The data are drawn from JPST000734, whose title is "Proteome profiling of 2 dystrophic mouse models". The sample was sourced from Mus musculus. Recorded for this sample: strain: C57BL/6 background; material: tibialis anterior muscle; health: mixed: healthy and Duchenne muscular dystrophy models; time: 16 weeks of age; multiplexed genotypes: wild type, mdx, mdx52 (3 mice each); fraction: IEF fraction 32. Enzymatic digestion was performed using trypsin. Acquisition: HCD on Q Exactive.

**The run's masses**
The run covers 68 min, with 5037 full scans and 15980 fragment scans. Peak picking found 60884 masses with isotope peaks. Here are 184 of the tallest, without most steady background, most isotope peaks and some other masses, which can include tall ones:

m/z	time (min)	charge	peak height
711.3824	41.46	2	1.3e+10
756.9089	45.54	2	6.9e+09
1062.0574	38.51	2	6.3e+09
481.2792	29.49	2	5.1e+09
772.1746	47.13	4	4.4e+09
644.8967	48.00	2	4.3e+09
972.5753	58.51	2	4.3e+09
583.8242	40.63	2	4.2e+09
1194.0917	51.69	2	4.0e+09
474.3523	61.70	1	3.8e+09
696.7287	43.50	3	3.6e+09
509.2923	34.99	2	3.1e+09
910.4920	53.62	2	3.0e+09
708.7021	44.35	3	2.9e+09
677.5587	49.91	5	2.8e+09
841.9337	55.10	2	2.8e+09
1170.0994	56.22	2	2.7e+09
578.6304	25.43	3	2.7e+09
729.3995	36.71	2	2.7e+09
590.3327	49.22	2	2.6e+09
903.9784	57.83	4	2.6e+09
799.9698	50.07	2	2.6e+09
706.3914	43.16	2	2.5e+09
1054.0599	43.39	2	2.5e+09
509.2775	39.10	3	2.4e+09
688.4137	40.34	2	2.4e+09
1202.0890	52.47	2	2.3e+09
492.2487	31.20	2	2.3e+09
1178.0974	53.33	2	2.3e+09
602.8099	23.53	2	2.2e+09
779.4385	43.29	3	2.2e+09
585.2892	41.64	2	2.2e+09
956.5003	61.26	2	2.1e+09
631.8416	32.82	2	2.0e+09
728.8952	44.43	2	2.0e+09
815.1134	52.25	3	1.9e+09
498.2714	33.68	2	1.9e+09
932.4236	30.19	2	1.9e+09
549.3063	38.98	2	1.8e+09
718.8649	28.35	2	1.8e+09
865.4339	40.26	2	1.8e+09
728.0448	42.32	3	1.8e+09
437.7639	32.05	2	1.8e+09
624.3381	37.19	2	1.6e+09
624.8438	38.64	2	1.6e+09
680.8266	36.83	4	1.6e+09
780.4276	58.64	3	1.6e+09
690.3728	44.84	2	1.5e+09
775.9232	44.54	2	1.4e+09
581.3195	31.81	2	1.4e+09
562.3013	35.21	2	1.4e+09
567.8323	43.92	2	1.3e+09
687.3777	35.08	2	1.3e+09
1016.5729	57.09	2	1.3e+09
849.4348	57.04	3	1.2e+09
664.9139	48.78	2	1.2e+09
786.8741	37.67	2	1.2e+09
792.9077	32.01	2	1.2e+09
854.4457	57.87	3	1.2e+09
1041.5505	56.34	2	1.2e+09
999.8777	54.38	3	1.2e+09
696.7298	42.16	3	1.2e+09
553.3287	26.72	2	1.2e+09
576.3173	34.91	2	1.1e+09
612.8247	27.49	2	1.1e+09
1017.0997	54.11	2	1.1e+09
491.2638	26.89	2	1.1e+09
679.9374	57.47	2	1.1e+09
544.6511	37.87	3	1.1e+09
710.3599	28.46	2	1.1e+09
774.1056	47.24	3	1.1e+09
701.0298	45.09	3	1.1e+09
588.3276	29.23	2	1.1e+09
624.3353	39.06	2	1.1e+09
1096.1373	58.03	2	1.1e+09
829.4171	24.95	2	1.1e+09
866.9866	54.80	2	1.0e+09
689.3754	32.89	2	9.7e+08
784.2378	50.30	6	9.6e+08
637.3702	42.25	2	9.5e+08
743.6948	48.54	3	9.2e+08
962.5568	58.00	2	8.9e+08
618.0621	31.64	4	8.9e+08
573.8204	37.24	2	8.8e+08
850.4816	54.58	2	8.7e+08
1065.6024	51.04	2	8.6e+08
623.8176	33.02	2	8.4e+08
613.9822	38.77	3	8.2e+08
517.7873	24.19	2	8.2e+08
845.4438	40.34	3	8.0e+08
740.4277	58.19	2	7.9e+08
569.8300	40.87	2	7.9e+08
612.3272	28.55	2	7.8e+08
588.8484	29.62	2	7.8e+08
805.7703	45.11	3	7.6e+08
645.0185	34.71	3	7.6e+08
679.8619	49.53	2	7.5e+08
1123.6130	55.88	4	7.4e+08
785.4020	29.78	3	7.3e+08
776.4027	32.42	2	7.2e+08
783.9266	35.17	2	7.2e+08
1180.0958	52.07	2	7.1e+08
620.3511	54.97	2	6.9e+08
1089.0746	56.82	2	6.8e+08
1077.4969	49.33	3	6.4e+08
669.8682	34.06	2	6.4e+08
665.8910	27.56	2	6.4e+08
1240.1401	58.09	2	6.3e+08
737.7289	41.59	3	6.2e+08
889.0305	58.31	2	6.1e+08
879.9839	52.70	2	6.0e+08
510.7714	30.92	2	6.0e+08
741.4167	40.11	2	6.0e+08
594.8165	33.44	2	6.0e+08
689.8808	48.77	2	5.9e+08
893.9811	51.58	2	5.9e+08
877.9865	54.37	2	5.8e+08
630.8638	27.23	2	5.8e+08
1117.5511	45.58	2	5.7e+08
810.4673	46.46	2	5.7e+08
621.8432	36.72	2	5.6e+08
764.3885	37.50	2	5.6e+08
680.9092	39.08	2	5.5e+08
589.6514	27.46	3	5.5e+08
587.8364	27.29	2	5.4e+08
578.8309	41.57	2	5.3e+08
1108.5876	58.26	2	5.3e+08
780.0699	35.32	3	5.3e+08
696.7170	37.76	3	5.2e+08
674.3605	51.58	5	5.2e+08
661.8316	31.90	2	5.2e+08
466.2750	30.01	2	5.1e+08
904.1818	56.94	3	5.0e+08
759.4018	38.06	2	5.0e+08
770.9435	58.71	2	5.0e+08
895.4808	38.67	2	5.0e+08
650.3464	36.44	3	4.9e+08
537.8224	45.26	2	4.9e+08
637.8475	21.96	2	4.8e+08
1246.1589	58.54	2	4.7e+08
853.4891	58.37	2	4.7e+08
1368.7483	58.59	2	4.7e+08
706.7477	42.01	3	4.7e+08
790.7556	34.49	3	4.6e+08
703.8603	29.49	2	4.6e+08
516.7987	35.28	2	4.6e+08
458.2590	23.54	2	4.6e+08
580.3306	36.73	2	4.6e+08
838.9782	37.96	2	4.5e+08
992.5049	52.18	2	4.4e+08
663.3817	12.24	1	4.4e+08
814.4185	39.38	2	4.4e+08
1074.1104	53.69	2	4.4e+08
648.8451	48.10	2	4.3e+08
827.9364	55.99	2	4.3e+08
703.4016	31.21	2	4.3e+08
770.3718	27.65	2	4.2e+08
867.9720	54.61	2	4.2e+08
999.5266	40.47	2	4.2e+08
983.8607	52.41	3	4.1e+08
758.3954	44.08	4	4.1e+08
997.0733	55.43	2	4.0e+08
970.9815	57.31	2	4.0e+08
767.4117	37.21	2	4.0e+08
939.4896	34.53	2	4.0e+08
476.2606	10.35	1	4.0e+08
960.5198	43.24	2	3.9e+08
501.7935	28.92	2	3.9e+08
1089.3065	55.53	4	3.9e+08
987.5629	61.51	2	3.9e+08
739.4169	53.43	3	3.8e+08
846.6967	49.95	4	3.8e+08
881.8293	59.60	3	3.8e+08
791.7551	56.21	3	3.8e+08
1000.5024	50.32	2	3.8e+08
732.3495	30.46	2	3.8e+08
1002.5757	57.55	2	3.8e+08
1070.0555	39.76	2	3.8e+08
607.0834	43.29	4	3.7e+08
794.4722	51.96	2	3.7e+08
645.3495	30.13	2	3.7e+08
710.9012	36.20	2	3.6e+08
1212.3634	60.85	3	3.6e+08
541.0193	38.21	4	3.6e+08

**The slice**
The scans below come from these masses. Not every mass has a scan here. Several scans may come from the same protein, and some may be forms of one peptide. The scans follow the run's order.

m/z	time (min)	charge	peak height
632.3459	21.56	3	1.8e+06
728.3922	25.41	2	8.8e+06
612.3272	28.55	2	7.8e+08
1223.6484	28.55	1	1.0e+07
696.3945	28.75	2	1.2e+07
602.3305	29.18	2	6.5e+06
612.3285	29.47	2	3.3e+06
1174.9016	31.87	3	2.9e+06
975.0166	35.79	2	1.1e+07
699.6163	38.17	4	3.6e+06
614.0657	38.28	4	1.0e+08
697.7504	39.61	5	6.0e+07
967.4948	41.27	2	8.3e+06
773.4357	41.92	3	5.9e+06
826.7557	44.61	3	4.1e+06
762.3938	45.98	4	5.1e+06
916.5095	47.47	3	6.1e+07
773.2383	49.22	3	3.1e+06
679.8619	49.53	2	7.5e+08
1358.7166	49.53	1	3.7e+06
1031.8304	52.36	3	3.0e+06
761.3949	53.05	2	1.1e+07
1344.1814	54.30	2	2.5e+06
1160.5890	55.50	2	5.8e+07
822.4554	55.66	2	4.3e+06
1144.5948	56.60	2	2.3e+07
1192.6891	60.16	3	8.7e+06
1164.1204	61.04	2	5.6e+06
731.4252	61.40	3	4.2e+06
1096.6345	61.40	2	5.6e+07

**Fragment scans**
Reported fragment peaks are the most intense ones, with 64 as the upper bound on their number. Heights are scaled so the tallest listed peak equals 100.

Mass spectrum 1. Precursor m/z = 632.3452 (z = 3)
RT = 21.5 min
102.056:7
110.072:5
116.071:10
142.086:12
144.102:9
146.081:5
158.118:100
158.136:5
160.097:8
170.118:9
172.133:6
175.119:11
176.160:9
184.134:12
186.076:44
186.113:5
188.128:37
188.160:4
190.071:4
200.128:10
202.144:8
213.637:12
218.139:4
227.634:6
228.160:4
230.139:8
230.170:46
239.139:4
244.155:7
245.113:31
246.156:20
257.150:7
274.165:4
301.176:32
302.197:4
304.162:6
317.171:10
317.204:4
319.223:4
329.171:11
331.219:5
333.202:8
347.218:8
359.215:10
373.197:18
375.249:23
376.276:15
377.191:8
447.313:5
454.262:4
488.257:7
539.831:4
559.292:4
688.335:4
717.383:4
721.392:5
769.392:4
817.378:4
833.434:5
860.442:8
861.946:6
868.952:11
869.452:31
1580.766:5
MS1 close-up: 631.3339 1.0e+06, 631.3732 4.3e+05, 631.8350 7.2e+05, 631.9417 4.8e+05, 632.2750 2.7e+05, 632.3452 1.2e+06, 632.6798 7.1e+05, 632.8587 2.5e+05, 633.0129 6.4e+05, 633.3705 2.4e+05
Putative peptide: (tmt)-EEAEEK(tmt)SEEK(tmt), probable
Ion assignments:
376.276  y1
721.392  y4
539.831  y5++
359.215  b1
488.257  b2
559.292  b3
688.335  b4
817.378  b5
244.155  y2-H2O++
331.219  a1
102.056  E immonium
230.170  cleaved tag

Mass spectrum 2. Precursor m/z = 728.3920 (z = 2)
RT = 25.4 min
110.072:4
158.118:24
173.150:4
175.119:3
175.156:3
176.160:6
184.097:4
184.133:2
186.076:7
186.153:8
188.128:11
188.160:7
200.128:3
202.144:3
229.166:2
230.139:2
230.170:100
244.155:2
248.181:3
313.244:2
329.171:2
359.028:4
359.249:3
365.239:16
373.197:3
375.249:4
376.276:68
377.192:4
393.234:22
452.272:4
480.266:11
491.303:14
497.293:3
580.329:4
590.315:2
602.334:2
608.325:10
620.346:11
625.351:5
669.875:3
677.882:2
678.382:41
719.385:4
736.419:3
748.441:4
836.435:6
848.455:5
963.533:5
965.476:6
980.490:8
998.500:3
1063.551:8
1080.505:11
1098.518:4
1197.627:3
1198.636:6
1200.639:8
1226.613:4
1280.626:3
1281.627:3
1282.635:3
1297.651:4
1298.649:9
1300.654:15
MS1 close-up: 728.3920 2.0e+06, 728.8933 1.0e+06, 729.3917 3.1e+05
Putative peptide: (tmt)-YSQK(succ)EDK(tmt), probable
Ion assignments:
376.276  y1
491.303  y2
620.346  y3
848.455  y4
1063.551  y6
393.234  b1
480.266  b2
608.325  b3
836.435  b4
965.476  b5
1080.505  b6
359.249  y1-NH3
602.334  y3-H2O
590.315  b3-H2O
365.239  a1
452.272  a2
580.329  a3
719.385  p-H2O++
230.170  cleaved tag

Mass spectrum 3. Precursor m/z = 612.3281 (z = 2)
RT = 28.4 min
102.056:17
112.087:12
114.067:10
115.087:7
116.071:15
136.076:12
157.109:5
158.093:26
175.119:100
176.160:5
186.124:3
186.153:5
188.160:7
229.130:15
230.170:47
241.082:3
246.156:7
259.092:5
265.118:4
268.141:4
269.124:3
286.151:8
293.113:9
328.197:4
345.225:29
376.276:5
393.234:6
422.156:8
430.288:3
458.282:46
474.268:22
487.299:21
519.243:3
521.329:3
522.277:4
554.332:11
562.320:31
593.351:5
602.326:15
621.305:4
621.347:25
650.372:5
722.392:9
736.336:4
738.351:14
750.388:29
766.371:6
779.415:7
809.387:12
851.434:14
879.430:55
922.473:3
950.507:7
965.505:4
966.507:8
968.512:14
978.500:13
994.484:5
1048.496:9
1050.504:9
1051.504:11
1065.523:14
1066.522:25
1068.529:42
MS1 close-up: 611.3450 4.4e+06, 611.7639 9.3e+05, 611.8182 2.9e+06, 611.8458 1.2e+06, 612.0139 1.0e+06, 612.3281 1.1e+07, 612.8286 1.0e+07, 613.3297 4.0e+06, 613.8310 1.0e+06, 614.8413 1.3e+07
Putative peptide: (tmt)-K(succ)YEEVAR, probable
Ion assignments:
175.119  y1
246.156  y2
345.225  y3
474.268  y4
766.371  y6
458.282  b1
621.347  b2
750.388  b3
879.430  b4
978.500  b5
157.109  y1-H2O
158.093  y1-NH3
229.130  y2-NH3
328.197  y3-NH3
430.288  a1
593.351  a2
722.392  a3
851.434  a4
950.507  a5
241.082  EE-H2O internal
259.092  EE internal
265.118  YE-CO internal
293.113  YE internal
422.156  YEE internal
102.056  E immonium
112.087  R-NH3 immonium
136.076  Y immonium
230.170  cleaved tag

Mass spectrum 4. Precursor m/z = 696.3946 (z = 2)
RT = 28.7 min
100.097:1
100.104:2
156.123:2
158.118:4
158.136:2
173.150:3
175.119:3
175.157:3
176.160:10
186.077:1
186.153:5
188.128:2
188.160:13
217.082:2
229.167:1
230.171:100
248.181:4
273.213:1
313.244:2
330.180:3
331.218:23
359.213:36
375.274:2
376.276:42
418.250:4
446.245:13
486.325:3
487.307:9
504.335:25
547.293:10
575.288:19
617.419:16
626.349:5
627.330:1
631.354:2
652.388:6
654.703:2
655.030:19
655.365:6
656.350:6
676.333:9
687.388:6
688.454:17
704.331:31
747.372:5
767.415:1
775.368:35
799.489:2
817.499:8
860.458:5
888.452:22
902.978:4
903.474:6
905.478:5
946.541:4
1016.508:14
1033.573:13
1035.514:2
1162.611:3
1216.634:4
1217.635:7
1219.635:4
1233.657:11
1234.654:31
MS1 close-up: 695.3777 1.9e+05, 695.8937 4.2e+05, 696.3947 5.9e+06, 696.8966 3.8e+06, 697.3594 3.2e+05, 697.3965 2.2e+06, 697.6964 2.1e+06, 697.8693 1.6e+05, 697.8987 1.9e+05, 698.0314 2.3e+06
Putative peptide: (tmt)-ESEEALQK(tmt), secure
Ion assignments:
376.276  y1
504.335  y2
617.419  y3
688.454  y4
817.499  y5
946.541  y6
1033.573  y7
359.213  b1
446.245  b2
575.288  b3
704.331  b4
775.368  b5
888.452  b6
1016.508  b7
486.325  y2-H2O
487.307  y2-NH3
799.489  y5-H2O
331.218  a1
418.250  a2
547.293  a3
676.333  a4
747.372  a5
860.458  a6
687.388  p-H2O++
217.082  SE internal
230.171  cleaved tag

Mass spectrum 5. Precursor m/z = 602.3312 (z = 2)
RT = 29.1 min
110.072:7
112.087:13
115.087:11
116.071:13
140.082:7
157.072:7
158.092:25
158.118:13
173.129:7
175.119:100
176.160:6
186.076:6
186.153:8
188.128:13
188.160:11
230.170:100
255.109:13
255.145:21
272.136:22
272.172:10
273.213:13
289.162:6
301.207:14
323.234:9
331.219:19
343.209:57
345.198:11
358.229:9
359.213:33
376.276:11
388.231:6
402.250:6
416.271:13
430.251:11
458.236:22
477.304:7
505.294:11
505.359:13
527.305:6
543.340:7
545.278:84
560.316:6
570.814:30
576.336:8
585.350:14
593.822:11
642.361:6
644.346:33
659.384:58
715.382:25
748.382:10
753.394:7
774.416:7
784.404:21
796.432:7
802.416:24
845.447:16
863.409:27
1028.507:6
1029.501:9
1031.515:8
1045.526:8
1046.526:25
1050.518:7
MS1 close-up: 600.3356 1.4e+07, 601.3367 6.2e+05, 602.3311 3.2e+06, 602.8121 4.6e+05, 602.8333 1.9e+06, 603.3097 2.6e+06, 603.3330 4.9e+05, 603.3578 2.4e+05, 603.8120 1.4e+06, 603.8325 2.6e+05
Putative peptide: (tmt)-EADVASLNR, secure
Ion assignments:
175.119  y1
289.162  y2
402.250  y3
560.316  y5
659.384  y6
774.416  y7
845.447  y8
359.213  b1
430.251  b2
545.278  b3
644.346  b4
715.382  b5
802.416  b6
158.092  y1-NH3
272.136  y2-NH3
642.361  y6-NH3
784.404  b6-H2O
331.219  a1
593.822  p-NH3++
112.087  R-NH3 immonium
230.170  cleaved tag

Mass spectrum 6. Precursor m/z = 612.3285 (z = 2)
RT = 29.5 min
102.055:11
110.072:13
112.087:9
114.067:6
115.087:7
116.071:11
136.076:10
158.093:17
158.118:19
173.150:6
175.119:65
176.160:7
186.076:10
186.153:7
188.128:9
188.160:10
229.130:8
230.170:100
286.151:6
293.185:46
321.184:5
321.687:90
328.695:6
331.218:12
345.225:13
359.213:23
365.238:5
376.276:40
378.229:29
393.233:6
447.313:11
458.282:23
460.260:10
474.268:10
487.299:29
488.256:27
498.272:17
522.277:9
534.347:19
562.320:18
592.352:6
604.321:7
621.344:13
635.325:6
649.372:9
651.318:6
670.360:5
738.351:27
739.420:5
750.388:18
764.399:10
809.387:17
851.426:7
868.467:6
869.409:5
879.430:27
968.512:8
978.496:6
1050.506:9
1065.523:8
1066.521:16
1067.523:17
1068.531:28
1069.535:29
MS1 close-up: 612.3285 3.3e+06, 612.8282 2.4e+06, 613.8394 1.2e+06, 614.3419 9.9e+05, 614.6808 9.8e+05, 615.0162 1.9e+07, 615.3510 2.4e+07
The same precursor as scan 3. Recurring here: scan 3's b1, b2, b3, b4, b5, y1, y3 and y4.
Putative peptide: (tmt)-K(succ)YEEVAR, probable
Ion assignments:
175.119  y1
345.225  y3
474.268  y4
458.282  b1
621.344  b2
750.388  b3
879.430  b4
978.496  b5
158.093  y1-NH3
229.130  y2-NH3
604.321  b2-NH3
102.055  E immonium
112.087  R-NH3 immonium
136.076  Y immonium
230.170  cleaved tag

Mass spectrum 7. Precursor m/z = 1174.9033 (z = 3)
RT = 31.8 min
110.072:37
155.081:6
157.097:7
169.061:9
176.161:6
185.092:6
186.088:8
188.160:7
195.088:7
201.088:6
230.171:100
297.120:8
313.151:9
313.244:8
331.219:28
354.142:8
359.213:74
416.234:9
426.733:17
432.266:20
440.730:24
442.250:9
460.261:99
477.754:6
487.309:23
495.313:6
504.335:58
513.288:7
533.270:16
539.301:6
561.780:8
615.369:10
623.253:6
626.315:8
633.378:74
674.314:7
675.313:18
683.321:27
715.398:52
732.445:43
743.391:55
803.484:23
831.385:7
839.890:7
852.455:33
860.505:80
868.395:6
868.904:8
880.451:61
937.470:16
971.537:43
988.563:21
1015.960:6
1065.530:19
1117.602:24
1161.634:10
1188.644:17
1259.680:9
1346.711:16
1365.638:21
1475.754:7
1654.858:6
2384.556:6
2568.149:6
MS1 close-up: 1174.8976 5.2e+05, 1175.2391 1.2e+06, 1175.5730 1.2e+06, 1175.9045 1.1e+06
Putative peptide: (tmt)-ETPWHGQGQDQGQGPSQESAAEQGAVEK(tmt)Q, secure
Ion assignments:
504.335  y2
633.378  y3
732.445  y4
803.484  y5
860.505  y6
988.563  y7
1117.602  y8
1188.644  y9
1259.680  y10
1346.711  y11
1475.754  y12
359.213  b1
460.261  b2
743.391  b4
880.451  b5
440.730  b5++
937.470  b6
1065.530  b7
533.270  b7++
561.780  b8++
1365.638  b10
683.321  b10++
839.890  b13++
868.395  b14++
487.309  y2-NH3
615.369  y3-H2O
971.537  y7-NH3
442.250  b2-H2O
539.301  b3-H2O
674.314  b10-H2O++
831.385  b13-NH3++
1015.960  b17-NH3++
331.219  a1
432.266  a2
715.398  a4
852.455  a5
155.081  GP internal
157.097  PS-CO internal
185.092  PS internal
186.088  GQ internal
195.088  HG internal
201.088  AE internal
313.151  PSQ internal
110.072  H immonium
230.171  cleaved tag
868.904  b14++ 13C

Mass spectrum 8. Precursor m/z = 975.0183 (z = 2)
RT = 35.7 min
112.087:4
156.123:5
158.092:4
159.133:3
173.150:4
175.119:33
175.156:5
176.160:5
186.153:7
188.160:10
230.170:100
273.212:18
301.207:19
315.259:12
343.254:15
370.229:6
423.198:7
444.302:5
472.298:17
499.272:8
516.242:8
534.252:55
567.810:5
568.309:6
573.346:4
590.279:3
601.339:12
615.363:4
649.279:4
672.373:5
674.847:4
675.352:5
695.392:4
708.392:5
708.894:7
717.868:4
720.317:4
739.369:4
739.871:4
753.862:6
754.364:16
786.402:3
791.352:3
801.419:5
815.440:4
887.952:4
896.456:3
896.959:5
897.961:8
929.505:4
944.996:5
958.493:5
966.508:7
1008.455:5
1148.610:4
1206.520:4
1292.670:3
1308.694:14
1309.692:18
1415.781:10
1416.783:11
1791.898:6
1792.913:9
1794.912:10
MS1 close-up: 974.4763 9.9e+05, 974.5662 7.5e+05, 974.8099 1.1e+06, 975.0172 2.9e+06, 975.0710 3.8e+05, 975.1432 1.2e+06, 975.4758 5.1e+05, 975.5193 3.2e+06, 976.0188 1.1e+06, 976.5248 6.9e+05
Putative peptide: (tmt)-LEEAEK(tmt)AADE(me)SER, uncertain or (tmt)-LEEAEK(tmt)AADESE(me)R, uncertain
Ion assignments under the best match:
175.119  y1
534.252  y4
649.279  y5
720.317  y6
791.352  y7
1148.610  y8
674.847  y10++
739.369  y11++
343.254  b1
472.298  b2
601.339  b3
672.373  b4
801.419  b5
615.363  b7++
1415.781  b9
708.392  b9++
887.952  b12++
158.092  y1-NH3
516.242  y4-H2O
315.259  a1
444.302  a2
573.346  a3
966.508  p-NH3++
112.087  R-NH3 immonium
230.170  cleaved tag
675.352  y10++ 13C
708.894  b9++ 13C
739.871  y11++ 13C
1416.783  b9 13C

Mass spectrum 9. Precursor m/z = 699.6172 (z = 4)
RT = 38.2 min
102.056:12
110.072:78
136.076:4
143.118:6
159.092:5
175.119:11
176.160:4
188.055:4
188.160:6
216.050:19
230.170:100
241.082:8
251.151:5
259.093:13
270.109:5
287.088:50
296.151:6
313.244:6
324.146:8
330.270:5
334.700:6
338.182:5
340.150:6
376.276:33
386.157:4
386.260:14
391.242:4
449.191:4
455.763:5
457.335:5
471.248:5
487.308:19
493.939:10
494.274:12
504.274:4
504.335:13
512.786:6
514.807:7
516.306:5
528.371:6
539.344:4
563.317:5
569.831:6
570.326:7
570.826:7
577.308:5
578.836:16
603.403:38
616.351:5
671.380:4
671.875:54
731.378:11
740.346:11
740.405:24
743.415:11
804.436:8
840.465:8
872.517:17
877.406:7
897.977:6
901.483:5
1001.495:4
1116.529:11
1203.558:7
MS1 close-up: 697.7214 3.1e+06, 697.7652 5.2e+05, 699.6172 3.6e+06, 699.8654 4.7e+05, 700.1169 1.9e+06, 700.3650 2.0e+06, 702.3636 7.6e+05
Putative peptide: (tmt)-DAVK(succ)EEDSLHWQRPGDVQK(tmt), probable
Ion assignments:
376.276  y1
504.335  y2
603.403  y3
514.807  y7++
578.836  y8++
671.875  y9++
740.405  y10++
493.939  y10+++
840.465  y12++
897.977  y13++
743.415  b4
1001.495  b6
1116.529  b7
1203.558  b8
569.831  y8-H2O++
570.326  y8-NH3++
487.308  a3
241.082  EE-H2O internal
251.151  LH internal
259.093  EE internal
270.109  PGD internal
296.151  HW-CO internal
324.146  HW internal
338.182  SLH internal
471.248  WQR internal
102.056  E immonium
110.072  H immonium
159.092  W immonium
230.170  cleaved tag
494.274  y10+++ 13C
570.826  y8-NH3++ 13C

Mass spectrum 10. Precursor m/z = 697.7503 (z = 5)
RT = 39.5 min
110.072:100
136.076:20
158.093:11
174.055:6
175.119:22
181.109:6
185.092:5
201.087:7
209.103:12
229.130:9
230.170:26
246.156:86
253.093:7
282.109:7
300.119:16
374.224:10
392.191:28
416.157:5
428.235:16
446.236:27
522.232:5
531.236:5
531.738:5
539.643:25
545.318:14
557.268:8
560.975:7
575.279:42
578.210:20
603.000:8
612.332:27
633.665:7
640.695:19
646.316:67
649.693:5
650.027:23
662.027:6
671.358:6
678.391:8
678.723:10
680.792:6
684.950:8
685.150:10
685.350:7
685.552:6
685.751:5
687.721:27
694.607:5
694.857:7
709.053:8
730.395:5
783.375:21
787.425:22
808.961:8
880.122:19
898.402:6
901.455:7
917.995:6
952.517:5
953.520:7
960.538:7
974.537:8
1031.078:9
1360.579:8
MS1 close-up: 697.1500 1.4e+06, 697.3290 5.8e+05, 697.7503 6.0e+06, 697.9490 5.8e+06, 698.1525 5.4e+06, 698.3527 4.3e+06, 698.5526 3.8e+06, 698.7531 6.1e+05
Putative peptide: (tmt)-M(ox)DK(tmt)EETK(tmt)DW(diox)ILPSDYDHAEAEAR, favoured
Ion assignments:
175.119  y1
246.156  y2
446.236  y4
575.279  y5
646.316  y6
783.375  y7
392.191  y7++
898.402  y8
531.236  y9++
1360.579  y12
680.792  y12++
560.975  b8+++
633.665  b9+++
671.358  b10+++
709.053  b11+++
901.455  b16+++
158.093  y1-NH3
229.130  y2-NH3
557.268  y5-H2O
522.232  y9-H2O++
428.235  b2-CH4SO
684.950  p-CH4SO^5
181.109  HA-CO internal
185.092  PS internal
201.087  AE internal
209.103  HA internal
253.093  DH internal
282.109  PSD-H2O internal
300.119  PSD internal
416.157  YDH internal
578.210  PSDYD internal
110.072  H immonium
136.076  Y immonium
230.170  cleaved tag
531.738  y9++ 13C
685.150  p-CH4SO^5 13C
685.350  p-CH4SO^5 13C2
685.552  p-CH4SO^5 13C3

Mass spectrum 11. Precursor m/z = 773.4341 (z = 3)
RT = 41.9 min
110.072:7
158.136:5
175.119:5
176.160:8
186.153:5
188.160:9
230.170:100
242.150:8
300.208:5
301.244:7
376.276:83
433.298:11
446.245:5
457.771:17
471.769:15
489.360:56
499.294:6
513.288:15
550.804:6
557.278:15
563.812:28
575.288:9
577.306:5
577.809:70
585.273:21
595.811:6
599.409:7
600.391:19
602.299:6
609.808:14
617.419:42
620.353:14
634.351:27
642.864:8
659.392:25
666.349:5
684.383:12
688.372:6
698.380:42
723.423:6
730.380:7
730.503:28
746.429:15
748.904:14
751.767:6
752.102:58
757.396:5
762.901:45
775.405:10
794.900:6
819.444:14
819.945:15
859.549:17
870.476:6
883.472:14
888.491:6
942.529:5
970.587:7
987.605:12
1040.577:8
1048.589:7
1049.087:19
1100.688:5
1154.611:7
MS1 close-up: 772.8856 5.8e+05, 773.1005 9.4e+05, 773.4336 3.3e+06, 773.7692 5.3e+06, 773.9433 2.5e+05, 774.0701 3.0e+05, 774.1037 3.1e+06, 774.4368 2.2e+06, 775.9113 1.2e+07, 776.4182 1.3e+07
Putative peptide: (tmt)-D(-h2o)EEK(tmt)M(ox)ELQEIQLK(tmt), uncertain or (tmt)-D(-h2o)EEK(tmt)M(ox)EIQEIQLK(tmt), uncertain or (tmt)-DE(-h2o)EK(tmt)M(ox)ELQEIQLK(tmt), outside chance or (tmt)-DEE(-h2o)K(tmt)M(ox)ELQEIQLK(tmt), outside chance
Ion assignments under the best match:
376.276  y1
489.360  y2
617.419  y3
730.503  y4
859.549  y5
987.605  y6
1100.688  y7
585.273  b3
942.529  b4
471.769  b4++
609.808  b6++
666.349  b7++
730.380  b8++
794.900  b9++
599.409  y3-H2O
600.391  y3-NH3
970.587  y6-NH3
1154.611  b6-CH4SO
557.278  a3
752.102  p-CH4SO+++
230.170  cleaved tag

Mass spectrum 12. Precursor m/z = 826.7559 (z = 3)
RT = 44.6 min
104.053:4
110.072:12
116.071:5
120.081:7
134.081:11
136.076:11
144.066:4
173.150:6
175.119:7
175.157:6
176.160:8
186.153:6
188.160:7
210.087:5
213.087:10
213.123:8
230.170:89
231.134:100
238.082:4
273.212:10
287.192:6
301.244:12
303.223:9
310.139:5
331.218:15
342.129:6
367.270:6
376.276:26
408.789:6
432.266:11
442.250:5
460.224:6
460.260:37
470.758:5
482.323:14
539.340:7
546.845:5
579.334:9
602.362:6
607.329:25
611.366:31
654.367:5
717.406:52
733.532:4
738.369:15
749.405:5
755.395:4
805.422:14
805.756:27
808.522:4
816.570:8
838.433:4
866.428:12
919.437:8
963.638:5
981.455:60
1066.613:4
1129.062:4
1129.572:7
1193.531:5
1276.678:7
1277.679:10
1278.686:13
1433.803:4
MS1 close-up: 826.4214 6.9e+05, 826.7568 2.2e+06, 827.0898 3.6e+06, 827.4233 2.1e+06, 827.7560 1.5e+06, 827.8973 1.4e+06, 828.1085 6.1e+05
Putative peptide: (tmt)-TEFMQDPDEEFM(ox)K(tmt)K(tmt), secure
Ion assignments:
376.276  y1
733.532  y2
367.270  y2++
749.405  y8++
331.218  b1
460.260  b2
607.329  b3
738.369  b4
866.428  b5
981.455  b6
1193.531  b8
816.570  y3-CH4SO
963.638  y4-CH4SO
1433.803  y8-CH4SO
717.406  y8-CH4SO++
442.250  b2-H2O
303.223  a1
432.266  a2
579.334  a3
838.433  a5
805.422  p-CH4SO+++
342.129  PDE internal
104.053  M immonium
120.081  F immonium
230.170  cleaved tag
805.756  p-CH4SO+++ 13C

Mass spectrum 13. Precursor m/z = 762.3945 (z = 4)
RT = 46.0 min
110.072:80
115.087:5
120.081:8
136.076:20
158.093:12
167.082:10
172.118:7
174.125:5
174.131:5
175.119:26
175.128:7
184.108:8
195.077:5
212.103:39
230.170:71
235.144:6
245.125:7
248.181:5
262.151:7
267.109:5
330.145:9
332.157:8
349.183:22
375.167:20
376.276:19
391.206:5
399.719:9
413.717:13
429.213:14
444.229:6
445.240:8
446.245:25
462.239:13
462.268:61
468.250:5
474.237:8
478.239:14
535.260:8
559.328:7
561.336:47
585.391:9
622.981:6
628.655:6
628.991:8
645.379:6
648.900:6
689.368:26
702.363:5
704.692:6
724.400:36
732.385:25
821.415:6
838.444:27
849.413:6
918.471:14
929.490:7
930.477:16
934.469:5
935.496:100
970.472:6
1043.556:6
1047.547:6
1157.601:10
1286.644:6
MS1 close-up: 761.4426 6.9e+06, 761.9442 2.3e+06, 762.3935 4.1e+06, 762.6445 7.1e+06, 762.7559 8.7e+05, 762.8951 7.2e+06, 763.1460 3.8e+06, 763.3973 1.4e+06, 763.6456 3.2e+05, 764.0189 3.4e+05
Putative peptide: not identified

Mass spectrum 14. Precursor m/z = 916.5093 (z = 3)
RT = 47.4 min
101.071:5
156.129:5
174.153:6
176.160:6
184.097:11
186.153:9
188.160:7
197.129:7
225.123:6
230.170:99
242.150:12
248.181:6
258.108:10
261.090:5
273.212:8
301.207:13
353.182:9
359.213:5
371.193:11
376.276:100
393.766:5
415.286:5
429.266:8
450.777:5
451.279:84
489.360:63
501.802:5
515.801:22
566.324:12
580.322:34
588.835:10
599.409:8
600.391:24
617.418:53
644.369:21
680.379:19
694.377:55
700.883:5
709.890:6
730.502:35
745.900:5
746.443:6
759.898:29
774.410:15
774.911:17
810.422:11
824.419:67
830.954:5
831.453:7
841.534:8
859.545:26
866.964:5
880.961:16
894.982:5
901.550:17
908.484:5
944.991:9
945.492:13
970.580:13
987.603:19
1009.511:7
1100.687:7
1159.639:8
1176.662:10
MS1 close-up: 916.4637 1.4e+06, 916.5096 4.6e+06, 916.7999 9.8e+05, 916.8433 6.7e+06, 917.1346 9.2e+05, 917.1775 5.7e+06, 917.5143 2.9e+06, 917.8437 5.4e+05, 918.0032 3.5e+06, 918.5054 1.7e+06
Putative peptide: (tmt)-AQK(tmt)DEEK(succ)MEIQEIQLK(tmt), probable
Ion assignments:
376.276  y1
489.360  y2
617.418  y3
730.502  y4
859.545  y5
987.603  y6
1100.687  y7
301.207  b1
429.266  b2
393.766  b3++
901.550  b4
451.279  b4++
515.801  b5++
1159.639  b6
580.322  b6++
694.377  b7++
759.898  b8++
824.419  b9++
880.961  b10++
944.991  b11++
1009.511  b12++
599.409  y3-H2O
600.391  y3-NH3
841.534  y5-H2O
970.580  y6-NH3
273.212  a1
242.150  IQ internal
258.108  QE internal
261.090  ME internal
353.182  EIQ-H2O internal
371.193  EIQ internal
101.071  Q immonium
230.170  cleaved tag
945.492  b11++ 13C

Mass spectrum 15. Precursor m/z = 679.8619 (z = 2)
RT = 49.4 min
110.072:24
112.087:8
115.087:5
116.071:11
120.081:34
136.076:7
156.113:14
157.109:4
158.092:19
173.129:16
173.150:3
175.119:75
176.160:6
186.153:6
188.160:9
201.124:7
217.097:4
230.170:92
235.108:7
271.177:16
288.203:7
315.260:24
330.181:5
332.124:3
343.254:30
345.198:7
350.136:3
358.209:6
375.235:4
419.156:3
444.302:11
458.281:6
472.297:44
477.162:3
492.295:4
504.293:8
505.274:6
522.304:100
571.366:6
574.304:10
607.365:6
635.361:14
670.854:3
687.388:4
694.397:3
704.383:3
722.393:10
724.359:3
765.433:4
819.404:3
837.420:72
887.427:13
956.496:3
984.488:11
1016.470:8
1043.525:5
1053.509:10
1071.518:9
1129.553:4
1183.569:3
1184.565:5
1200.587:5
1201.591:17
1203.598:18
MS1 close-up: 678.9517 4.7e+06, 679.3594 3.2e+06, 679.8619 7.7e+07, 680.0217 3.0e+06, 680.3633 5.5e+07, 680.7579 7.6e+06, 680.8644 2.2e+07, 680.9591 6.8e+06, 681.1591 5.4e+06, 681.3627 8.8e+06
Putative peptide: (tmt)-LEYSDFSIR, secure
Ion assignments:
175.119  y1
288.203  y2
375.235  y3
522.304  y4
724.359  y6
887.427  y7
1016.470  y8
343.254  b1
472.297  b2
635.361  b3
722.393  b4
837.420  b5
984.488  b6
1071.518  b7
157.109  y1-H2O
158.092  y1-NH3
271.177  y2-NH3
358.209  y3-NH3
504.293  y4-H2O
505.274  y4-NH3
704.383  b4-H2O
819.404  b5-H2O
1053.509  b7-H2O
315.260  a1
444.302  a2
607.365  a3
694.397  a4
956.496  a6
1043.525  a7
670.854  p-H2O++
173.129  SI-CO internal
201.124  SI internal
217.097  FS-H2O internal
235.108  FS internal
332.124  SDF-H2O internal
350.136  SDF internal
112.087  R-NH3 immonium
120.081  F immonium
136.076  Y immonium
230.170  cleaved tag

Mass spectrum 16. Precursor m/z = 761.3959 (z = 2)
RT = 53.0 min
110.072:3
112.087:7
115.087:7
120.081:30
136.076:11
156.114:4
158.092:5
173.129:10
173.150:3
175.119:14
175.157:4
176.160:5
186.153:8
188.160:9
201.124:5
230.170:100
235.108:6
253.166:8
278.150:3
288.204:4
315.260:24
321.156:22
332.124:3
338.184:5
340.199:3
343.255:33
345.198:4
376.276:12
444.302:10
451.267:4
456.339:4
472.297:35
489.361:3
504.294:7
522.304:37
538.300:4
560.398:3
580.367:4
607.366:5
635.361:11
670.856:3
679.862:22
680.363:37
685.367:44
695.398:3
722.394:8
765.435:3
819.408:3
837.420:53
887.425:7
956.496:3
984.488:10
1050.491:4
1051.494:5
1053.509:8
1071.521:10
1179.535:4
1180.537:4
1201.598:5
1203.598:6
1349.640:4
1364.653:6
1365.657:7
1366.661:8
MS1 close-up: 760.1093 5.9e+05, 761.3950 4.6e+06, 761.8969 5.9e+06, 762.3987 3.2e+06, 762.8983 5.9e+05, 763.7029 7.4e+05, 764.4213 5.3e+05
Against scan 15, this peptide measures about 163.07 Da heavier. Recurring here: scan 15's b1, b2, b3, b4, b5, b6 and b7. Moved by the same mass: scan 15's y1 to 338.184 (y2 here), y2 to 451.267 (y3 here), y3 to 538.300 (y4 here), y4 to 685.367 (y5 here), y6 to 887.425 (y7 here).
Putative peptide: (tmt)-LEYSDFSIRY, secure
Ion assignments:
338.184  y2
451.267  y3
538.300  y4
685.367  y5
887.425  y7
1050.491  y8
1179.535  y9
343.255  b1
472.297  b2
635.361  b3
722.394  b4
837.420  b5
984.488  b6
1071.521  b7
670.856  b9++
321.156  y2-NH3
819.408  b5-H2O
1053.509  b7-H2O
315.260  a1
444.302  a2
607.366  a3
956.496  a6
173.129  SI-CO internal
201.124  SI internal
235.108  FS internal
504.294  FSIR internal
112.087  R-NH3 immonium
120.081  F immonium
136.076  Y immonium
230.170  cleaved tag
1051.494  y8 13C
1180.537  y9 13C

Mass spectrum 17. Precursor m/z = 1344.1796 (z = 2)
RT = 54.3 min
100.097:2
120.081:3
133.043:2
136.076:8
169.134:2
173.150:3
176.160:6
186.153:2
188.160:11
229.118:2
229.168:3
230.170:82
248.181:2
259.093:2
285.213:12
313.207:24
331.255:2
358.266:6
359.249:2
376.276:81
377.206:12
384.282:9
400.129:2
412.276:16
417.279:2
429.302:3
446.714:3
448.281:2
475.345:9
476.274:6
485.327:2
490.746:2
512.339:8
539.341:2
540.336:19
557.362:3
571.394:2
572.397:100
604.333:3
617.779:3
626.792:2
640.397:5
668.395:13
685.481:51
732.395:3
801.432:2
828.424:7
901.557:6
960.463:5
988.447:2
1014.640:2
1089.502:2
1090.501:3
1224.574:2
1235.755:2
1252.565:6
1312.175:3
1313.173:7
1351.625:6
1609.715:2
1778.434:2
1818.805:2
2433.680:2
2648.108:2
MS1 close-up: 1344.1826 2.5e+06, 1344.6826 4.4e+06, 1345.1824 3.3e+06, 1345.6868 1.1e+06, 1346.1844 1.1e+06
Putative peptide: (tmt)-M(ox)VQQC(cam)C(cam)TYVEEITDLPVK(tmt), secure
Ion assignments:
376.276  y1
475.345  y2
572.397  y3
685.481  y4
901.557  y6
1014.640  y7
377.206  b1
476.274  b2
604.333  b3
732.395  b4
358.266  y1-H2O
359.249  y1-NH3
412.276  b2-CH4SO
540.336  b3-CH4SO
668.395  b4-CH4SO
828.424  b5-CH4SO
1089.502  b7-CH4SO
1252.565  b8-CH4SO
1609.715  b11-CH4SO
448.281  a2
1312.175  p-CH4SO++
229.118  VE internal
259.093  EE internal
133.043  C(cam) immonium
136.076  Y immonium
230.170  cleaved tag
1090.501  b7-CH4SO 13C

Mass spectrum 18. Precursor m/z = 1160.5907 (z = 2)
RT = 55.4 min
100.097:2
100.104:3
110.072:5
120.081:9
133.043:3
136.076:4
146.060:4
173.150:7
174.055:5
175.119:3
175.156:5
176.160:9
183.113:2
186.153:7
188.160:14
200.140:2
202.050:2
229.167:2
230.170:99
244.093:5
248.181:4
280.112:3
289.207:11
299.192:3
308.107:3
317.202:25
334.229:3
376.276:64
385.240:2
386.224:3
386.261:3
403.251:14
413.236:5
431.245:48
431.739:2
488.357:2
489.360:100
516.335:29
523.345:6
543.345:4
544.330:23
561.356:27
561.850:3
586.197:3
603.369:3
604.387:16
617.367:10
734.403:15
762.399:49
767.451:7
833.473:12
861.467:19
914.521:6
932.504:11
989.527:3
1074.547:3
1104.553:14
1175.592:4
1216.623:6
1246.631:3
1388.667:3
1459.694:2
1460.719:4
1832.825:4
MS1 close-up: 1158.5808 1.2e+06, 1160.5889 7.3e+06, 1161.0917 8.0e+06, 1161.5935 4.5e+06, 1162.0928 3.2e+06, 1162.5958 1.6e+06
Putative peptide: (tmt)-SNIW(diox)VAGDAAC(cam)FYDIK(tmt), probable
Ion assignments:
376.276  y1
489.360  y2
604.387  y3
767.451  y4
914.521  y5
1074.547  y6
1216.623  y8
1388.667  y10
317.202  b1
431.245  b2
544.330  b3
762.399  b4
861.467  b5
932.504  b6
989.527  b7
1104.553  b8
1175.592  b9
1246.631  b10
413.236  b2-H2O
289.207  a1
403.251  a2
516.335  a3
734.403  a4
833.473  a5
244.093  AGD internal
280.112  C(cam)F-CO internal
308.107  C(cam)F internal
586.197  C(cam)FYD internal
120.081  F immonium
133.043  C(cam) immonium
136.076  Y immonium
230.170  cleaved tag

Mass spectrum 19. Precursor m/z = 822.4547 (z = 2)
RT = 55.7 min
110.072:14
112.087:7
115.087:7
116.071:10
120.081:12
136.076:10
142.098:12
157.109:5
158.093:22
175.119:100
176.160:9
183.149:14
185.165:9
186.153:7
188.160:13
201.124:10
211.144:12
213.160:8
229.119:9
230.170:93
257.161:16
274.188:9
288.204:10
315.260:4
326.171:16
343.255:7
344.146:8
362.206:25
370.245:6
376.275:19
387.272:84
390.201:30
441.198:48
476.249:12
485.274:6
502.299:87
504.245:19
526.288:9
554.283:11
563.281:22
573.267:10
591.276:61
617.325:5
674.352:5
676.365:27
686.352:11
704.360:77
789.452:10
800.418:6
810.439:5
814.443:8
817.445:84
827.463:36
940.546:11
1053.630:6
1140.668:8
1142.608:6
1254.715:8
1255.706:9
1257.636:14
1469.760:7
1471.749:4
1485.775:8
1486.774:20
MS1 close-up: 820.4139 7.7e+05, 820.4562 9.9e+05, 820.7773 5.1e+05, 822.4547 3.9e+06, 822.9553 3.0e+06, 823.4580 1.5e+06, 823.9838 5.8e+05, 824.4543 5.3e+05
Putative peptide: (tmt)-C(cam)NSLLPLDDIVR, secure
Ion assignments:
175.119  y1
274.188  y2
387.272  y3
502.299  y4
617.325  y5
827.463  y7
940.546  y8
1053.630  y9
1140.668  y10
1254.715  y11
390.201  b1
504.245  b2
591.276  b3
704.360  b4
817.445  b5
1142.608  b8
1257.636  b9
157.109  y1-H2O
158.093  y1-NH3
257.161  y2-NH3
370.245  y3-NH3
485.274  y4-NH3
810.439  y7-NH3
573.267  b3-H2O
686.352  b4-H2O
800.418  b5-NH3
362.206  a1
476.249  a2
563.281  a3
676.365  a4
789.452  a5
183.149  LP-CO internal
185.165  IV-CO internal
201.124  SL internal
211.144  LP internal
213.160  IV internal
229.119  LD internal
326.171  PLD internal
344.146  LDD internal
441.198  PLDD internal
554.283  PLDDI internal
112.087  R-NH3 immonium
230.170  cleaved tag

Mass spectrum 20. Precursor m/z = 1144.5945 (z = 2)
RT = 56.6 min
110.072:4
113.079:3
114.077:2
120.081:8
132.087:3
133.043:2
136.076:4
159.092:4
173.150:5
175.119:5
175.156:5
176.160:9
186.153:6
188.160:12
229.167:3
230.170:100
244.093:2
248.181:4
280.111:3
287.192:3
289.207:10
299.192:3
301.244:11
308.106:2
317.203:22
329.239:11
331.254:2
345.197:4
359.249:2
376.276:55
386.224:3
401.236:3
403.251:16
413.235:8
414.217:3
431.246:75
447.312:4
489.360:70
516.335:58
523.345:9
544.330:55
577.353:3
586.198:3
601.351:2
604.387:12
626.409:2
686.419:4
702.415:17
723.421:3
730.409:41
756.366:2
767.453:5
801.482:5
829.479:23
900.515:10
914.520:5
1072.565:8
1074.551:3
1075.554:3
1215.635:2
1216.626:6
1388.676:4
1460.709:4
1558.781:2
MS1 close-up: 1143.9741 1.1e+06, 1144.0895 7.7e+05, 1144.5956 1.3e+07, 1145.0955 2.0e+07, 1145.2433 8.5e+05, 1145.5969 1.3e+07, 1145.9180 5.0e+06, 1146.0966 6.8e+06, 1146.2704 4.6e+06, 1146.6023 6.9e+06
Against scan 18, this peptide measures about 31.99 Da lighter. The peaks in common include scan 18's y1, y2, y3, y4, y5, y6, y8 and y10. Moved by the same mass: scan 18's b4 to 730.409, b5 to 829.479, b6 to 900.515, b8 to 1072.565.
Putative peptide: (tmt)-SNIWVAGDAAC(cam)FYDIK(tmt), secure
Ion assignments:
376.276  y1
489.360  y2
604.387  y3
767.453  y4
914.520  y5
1074.551  y6
1216.626  y8
1388.676  y10
1558.781  y12
317.203  b1
431.246  b2
544.330  b3
730.409  b4
829.479  b5
900.515  b6
1072.565  b8
359.249  y1-NH3
413.235  b2-H2O
414.217  b2-NH3
289.207  a1
403.251  a2
516.335  a3
702.415  a4
801.482  a5
244.093  AGD internal
280.111  C(cam)F-CO internal
308.106  C(cam)F internal
586.198  C(cam)FYD internal
120.081  F immonium
133.043  C(cam) immonium
136.076  Y immonium
159.092  W immonium
230.170  cleaved tag
1075.554  y6 13C

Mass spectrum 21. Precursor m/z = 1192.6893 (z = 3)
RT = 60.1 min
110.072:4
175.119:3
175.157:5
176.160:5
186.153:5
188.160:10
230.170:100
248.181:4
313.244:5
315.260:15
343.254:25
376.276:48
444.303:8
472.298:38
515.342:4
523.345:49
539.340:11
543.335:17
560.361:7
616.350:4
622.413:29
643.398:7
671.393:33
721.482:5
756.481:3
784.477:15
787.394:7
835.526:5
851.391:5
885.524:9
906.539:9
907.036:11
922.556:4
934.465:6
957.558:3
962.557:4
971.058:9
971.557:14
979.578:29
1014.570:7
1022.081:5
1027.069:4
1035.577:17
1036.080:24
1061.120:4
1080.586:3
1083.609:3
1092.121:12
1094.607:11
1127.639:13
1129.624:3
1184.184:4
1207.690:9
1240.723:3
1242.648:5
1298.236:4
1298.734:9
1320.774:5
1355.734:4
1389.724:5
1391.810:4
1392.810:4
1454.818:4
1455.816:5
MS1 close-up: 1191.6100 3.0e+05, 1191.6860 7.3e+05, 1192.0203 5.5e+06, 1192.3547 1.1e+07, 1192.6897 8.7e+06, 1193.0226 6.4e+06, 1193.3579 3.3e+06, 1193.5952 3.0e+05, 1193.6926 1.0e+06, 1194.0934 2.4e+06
Putative peptide: (tmt)-LEAQLTENNIVK(tmt)EELALLDGSNVVFK(tmt) as its M+2 isotope, secure
Ion assignments:
376.276  y1
523.345  y2
622.413  y3
721.482  y4
835.526  y5
922.556  y6
979.578  y7
1094.607  y8
1207.690  y9
1320.774  y10
1391.810  y11
343.254  b1
472.298  b2
543.335  b3
671.393  b4
784.477  b5
885.524  b6
1014.570  b7
1242.648  b9
1355.734  b10
1454.818  b11
906.539  b12++
971.058  b13++
1035.577  b14++
1092.121  b15++
1127.639  b16++
1184.184  b17++
1240.723  b18++
1298.236  b19++
962.557  y7-NH3
1027.069  b14-NH3++
1083.609  b15-NH3++
315.260  a1
444.303  a2
515.342  a3
643.398  a4
756.481  a5
616.350  K(tmt)EE internal
230.170  cleaved tag
907.036  b12++ 13C
971.557  b13++ 13C
1036.080  b14++ 13C
1298.734  b19++ 13C
1392.810  y11 13C
1455.816  b11 13C

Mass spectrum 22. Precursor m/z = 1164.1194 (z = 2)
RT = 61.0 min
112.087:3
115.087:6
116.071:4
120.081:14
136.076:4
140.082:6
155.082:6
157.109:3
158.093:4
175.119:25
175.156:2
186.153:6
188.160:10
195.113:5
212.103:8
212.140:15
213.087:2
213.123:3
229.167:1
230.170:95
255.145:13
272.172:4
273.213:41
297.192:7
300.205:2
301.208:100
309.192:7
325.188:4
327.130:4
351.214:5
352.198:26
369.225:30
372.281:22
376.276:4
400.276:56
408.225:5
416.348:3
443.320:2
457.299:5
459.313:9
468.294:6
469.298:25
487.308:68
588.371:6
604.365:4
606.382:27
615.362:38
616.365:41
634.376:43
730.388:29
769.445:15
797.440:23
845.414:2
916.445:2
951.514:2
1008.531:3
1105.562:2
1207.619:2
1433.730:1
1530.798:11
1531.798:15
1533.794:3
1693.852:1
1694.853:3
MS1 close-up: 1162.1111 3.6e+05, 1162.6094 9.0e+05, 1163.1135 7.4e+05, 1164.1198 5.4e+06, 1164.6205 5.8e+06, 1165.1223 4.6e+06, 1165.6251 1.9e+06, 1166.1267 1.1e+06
Putative peptide: (tmt)-AVSFYPGGLTFLDDFVPPR, secure
Ion assignments:
175.119  y1
272.172  y2
369.225  y3
468.294  y4
615.362  y5
730.388  y6
845.414  y7
1105.562  y9
1530.798  y14
1693.852  y15
301.208  b1
400.276  b2
487.308  b3
634.376  b4
797.440  b5
951.514  b7
1008.531  b8
157.109  y1-H2O
158.093  y1-NH3
255.145  y2-NH3
351.214  y3-H2O
352.198  y3-NH3
469.298  b3-H2O
616.365  b4-H2O
1694.853  b14-H2O
273.213  a1
372.281  a2
459.313  a3
606.382  a4
769.445  a5
155.082  PG internal
195.113  PP internal
212.103  PGG internal
325.188  PGGL internal
112.087  R-NH3 immonium
120.081  F immonium
136.076  Y immonium
230.170  cleaved tag
1531.798  y14 13C

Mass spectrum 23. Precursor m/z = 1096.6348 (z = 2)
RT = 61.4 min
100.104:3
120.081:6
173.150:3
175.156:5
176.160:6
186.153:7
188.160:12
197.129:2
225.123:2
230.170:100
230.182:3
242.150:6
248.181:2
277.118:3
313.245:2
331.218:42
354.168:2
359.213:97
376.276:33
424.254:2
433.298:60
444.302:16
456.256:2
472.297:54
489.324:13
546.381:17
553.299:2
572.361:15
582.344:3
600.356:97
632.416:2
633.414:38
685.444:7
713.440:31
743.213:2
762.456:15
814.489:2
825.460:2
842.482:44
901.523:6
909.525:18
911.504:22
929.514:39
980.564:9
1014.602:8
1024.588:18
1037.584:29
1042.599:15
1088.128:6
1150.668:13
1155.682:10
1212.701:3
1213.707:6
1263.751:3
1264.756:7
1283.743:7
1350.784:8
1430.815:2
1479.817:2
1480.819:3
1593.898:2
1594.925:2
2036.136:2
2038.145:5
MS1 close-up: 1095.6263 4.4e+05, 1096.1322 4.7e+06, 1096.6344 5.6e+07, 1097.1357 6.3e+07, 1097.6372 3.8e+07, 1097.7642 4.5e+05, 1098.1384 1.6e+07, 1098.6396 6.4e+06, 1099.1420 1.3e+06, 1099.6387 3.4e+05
Putative peptide: (tmt)-ELQLESLLGAFESLGK(tmt), secure
Ion assignments:
376.276  y1
433.298  y2
546.381  y3
633.414  y4
762.456  y5
909.525  y6
980.564  y7
1037.584  y8
1150.668  y9
1263.751  y10
1350.784  y11
1479.817  y12
359.213  b1
472.297  b2
600.356  b3
713.440  b4
842.482  b5
929.514  b6
1042.599  b7
1155.682  b8
1212.701  b9
1283.743  b10
1430.815  b11
582.344  b3-H2O
825.460  b5-NH3
911.504  b6-H2O
1024.588  b7-H2O
331.218  a1
444.302  a2
572.361  a3
685.444  a4
814.489  a5
901.523  a6
1014.602  a7
1088.128  p-NH3++
242.150  LQ internal
277.118  FE internal
120.081  F immonium
230.170  cleaved tag
1480.819  y12 13C

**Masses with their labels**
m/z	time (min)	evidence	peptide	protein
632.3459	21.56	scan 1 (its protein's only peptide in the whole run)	(tmt)-EEAEEK(tmt)SEEK(tmt)	Ranbp1 (rests on one peptide)
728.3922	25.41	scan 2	(tmt)-YSQK(succ)EDK(tmt)	Tpm1 (or a close relative)
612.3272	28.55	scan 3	(tmt)-K(succ)YEEVAR	Tpm1 (or a close relative)
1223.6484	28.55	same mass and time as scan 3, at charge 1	(tmt)-K(succ)YEEVAR	Tpm1 (or a close relative)
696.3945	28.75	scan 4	(tmt)-ESEEALQK(tmt)	Rrbp1
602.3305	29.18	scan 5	(tmt)-EADVASLNR	Tpm1 (or a close relative)
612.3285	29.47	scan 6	(tmt)-K(succ)YEEVAR	Tpm1 (or a close relative)
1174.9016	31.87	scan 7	(tmt)-ETPWHGQGQDQGQGPSQESAAEQGAVEK(tmt)Q	Sypl2
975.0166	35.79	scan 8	(tmt)-LEEAEK(tmt)AADE(me)SER (site uncertain)	Tpm1 (or a close relative)
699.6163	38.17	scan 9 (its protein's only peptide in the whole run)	(tmt)-DAVK(succ)EEDSLHWQRPGDVQK(tmt)	Pzp (rests on one peptide)
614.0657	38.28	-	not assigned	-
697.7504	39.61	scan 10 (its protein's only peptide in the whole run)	(tmt)-M(ox)DK(tmt)EETK(tmt)DW(diox)ILPSDYDHAEAEAR (uncertain)	Calu, if the peptide is right (rests on one peptide)
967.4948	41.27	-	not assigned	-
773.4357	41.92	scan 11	(tmt)-D(-h2o)EEK(tmt)M(ox)ELQEIQLK(tmt) (site uncertain)	Tpm1 (or a close relative)
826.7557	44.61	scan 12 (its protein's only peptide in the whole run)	(tmt)-TEFMQDPDEEFM(ox)K(tmt)K(tmt)	Pdlim7 (rests on one peptide)
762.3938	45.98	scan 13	not assigned	-
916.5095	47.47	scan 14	(tmt)-AQK(tmt)DEEK(succ)MEIQEIQLK(tmt)	Tpm1
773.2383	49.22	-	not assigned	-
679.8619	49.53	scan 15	(tmt)-LEYSDFSIR	Acyp2
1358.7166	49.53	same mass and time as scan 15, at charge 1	(tmt)-LEYSDFSIR	Acyp2
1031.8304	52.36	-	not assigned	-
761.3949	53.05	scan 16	(tmt)-LEYSDFSIRY	Acyp2
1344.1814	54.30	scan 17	(tmt)-M(ox)VQQC(cam)C(cam)TYVEEITDLPVK(tmt)	Psmd12
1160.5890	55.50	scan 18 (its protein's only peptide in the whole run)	(tmt)-SNIW(diox)VAGDAAC(cam)FYDIK(tmt)	Aifm1 (rests on one peptide)
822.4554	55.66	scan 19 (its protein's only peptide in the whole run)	(tmt)-C(cam)NSLLPLDDIVR	Itpr1 (or a close relative) (rests on one peptide)
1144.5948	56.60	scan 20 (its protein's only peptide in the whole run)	(tmt)-SNIWVAGDAAC(cam)FYDIK(tmt)	Aifm1 (rests on one peptide)
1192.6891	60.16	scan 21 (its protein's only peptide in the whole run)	(tmt)-LEAQLTENNIVK(tmt)EELALLDGSNVVFK(tmt) as its M+2 isotope	Pfdn6 (rests on one peptide)
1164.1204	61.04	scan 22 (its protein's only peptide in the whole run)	(tmt)-AVSFYPGGLTFLDDFVPPR	Carns1 (rests on one peptide)
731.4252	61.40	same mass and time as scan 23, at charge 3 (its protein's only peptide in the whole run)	(tmt)-ELQLESLLGAFESLGK(tmt)	Ecpas (rests on one peptide)
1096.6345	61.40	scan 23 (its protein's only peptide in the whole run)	(tmt)-ELQLESLLGAFESLGK(tmt)	Ecpas (rests on one peptide)

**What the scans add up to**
- Scans 2, 3, 5, 6, 8, 11 and 14: 6 peptides of Tropomyosin alpha-1 chain (Tpm1, P58771). These scans cover residues 82-90, 113-125, 134-149, 161-167 and 214-220 of its 284 residues. 5 of the peptides could also come from a close relative.
- Scans 15 and 16: 2 peptides of Acylphosphatase-2 (Acyp2, P56375). These scans cover residues 97-106 of its 106 residues.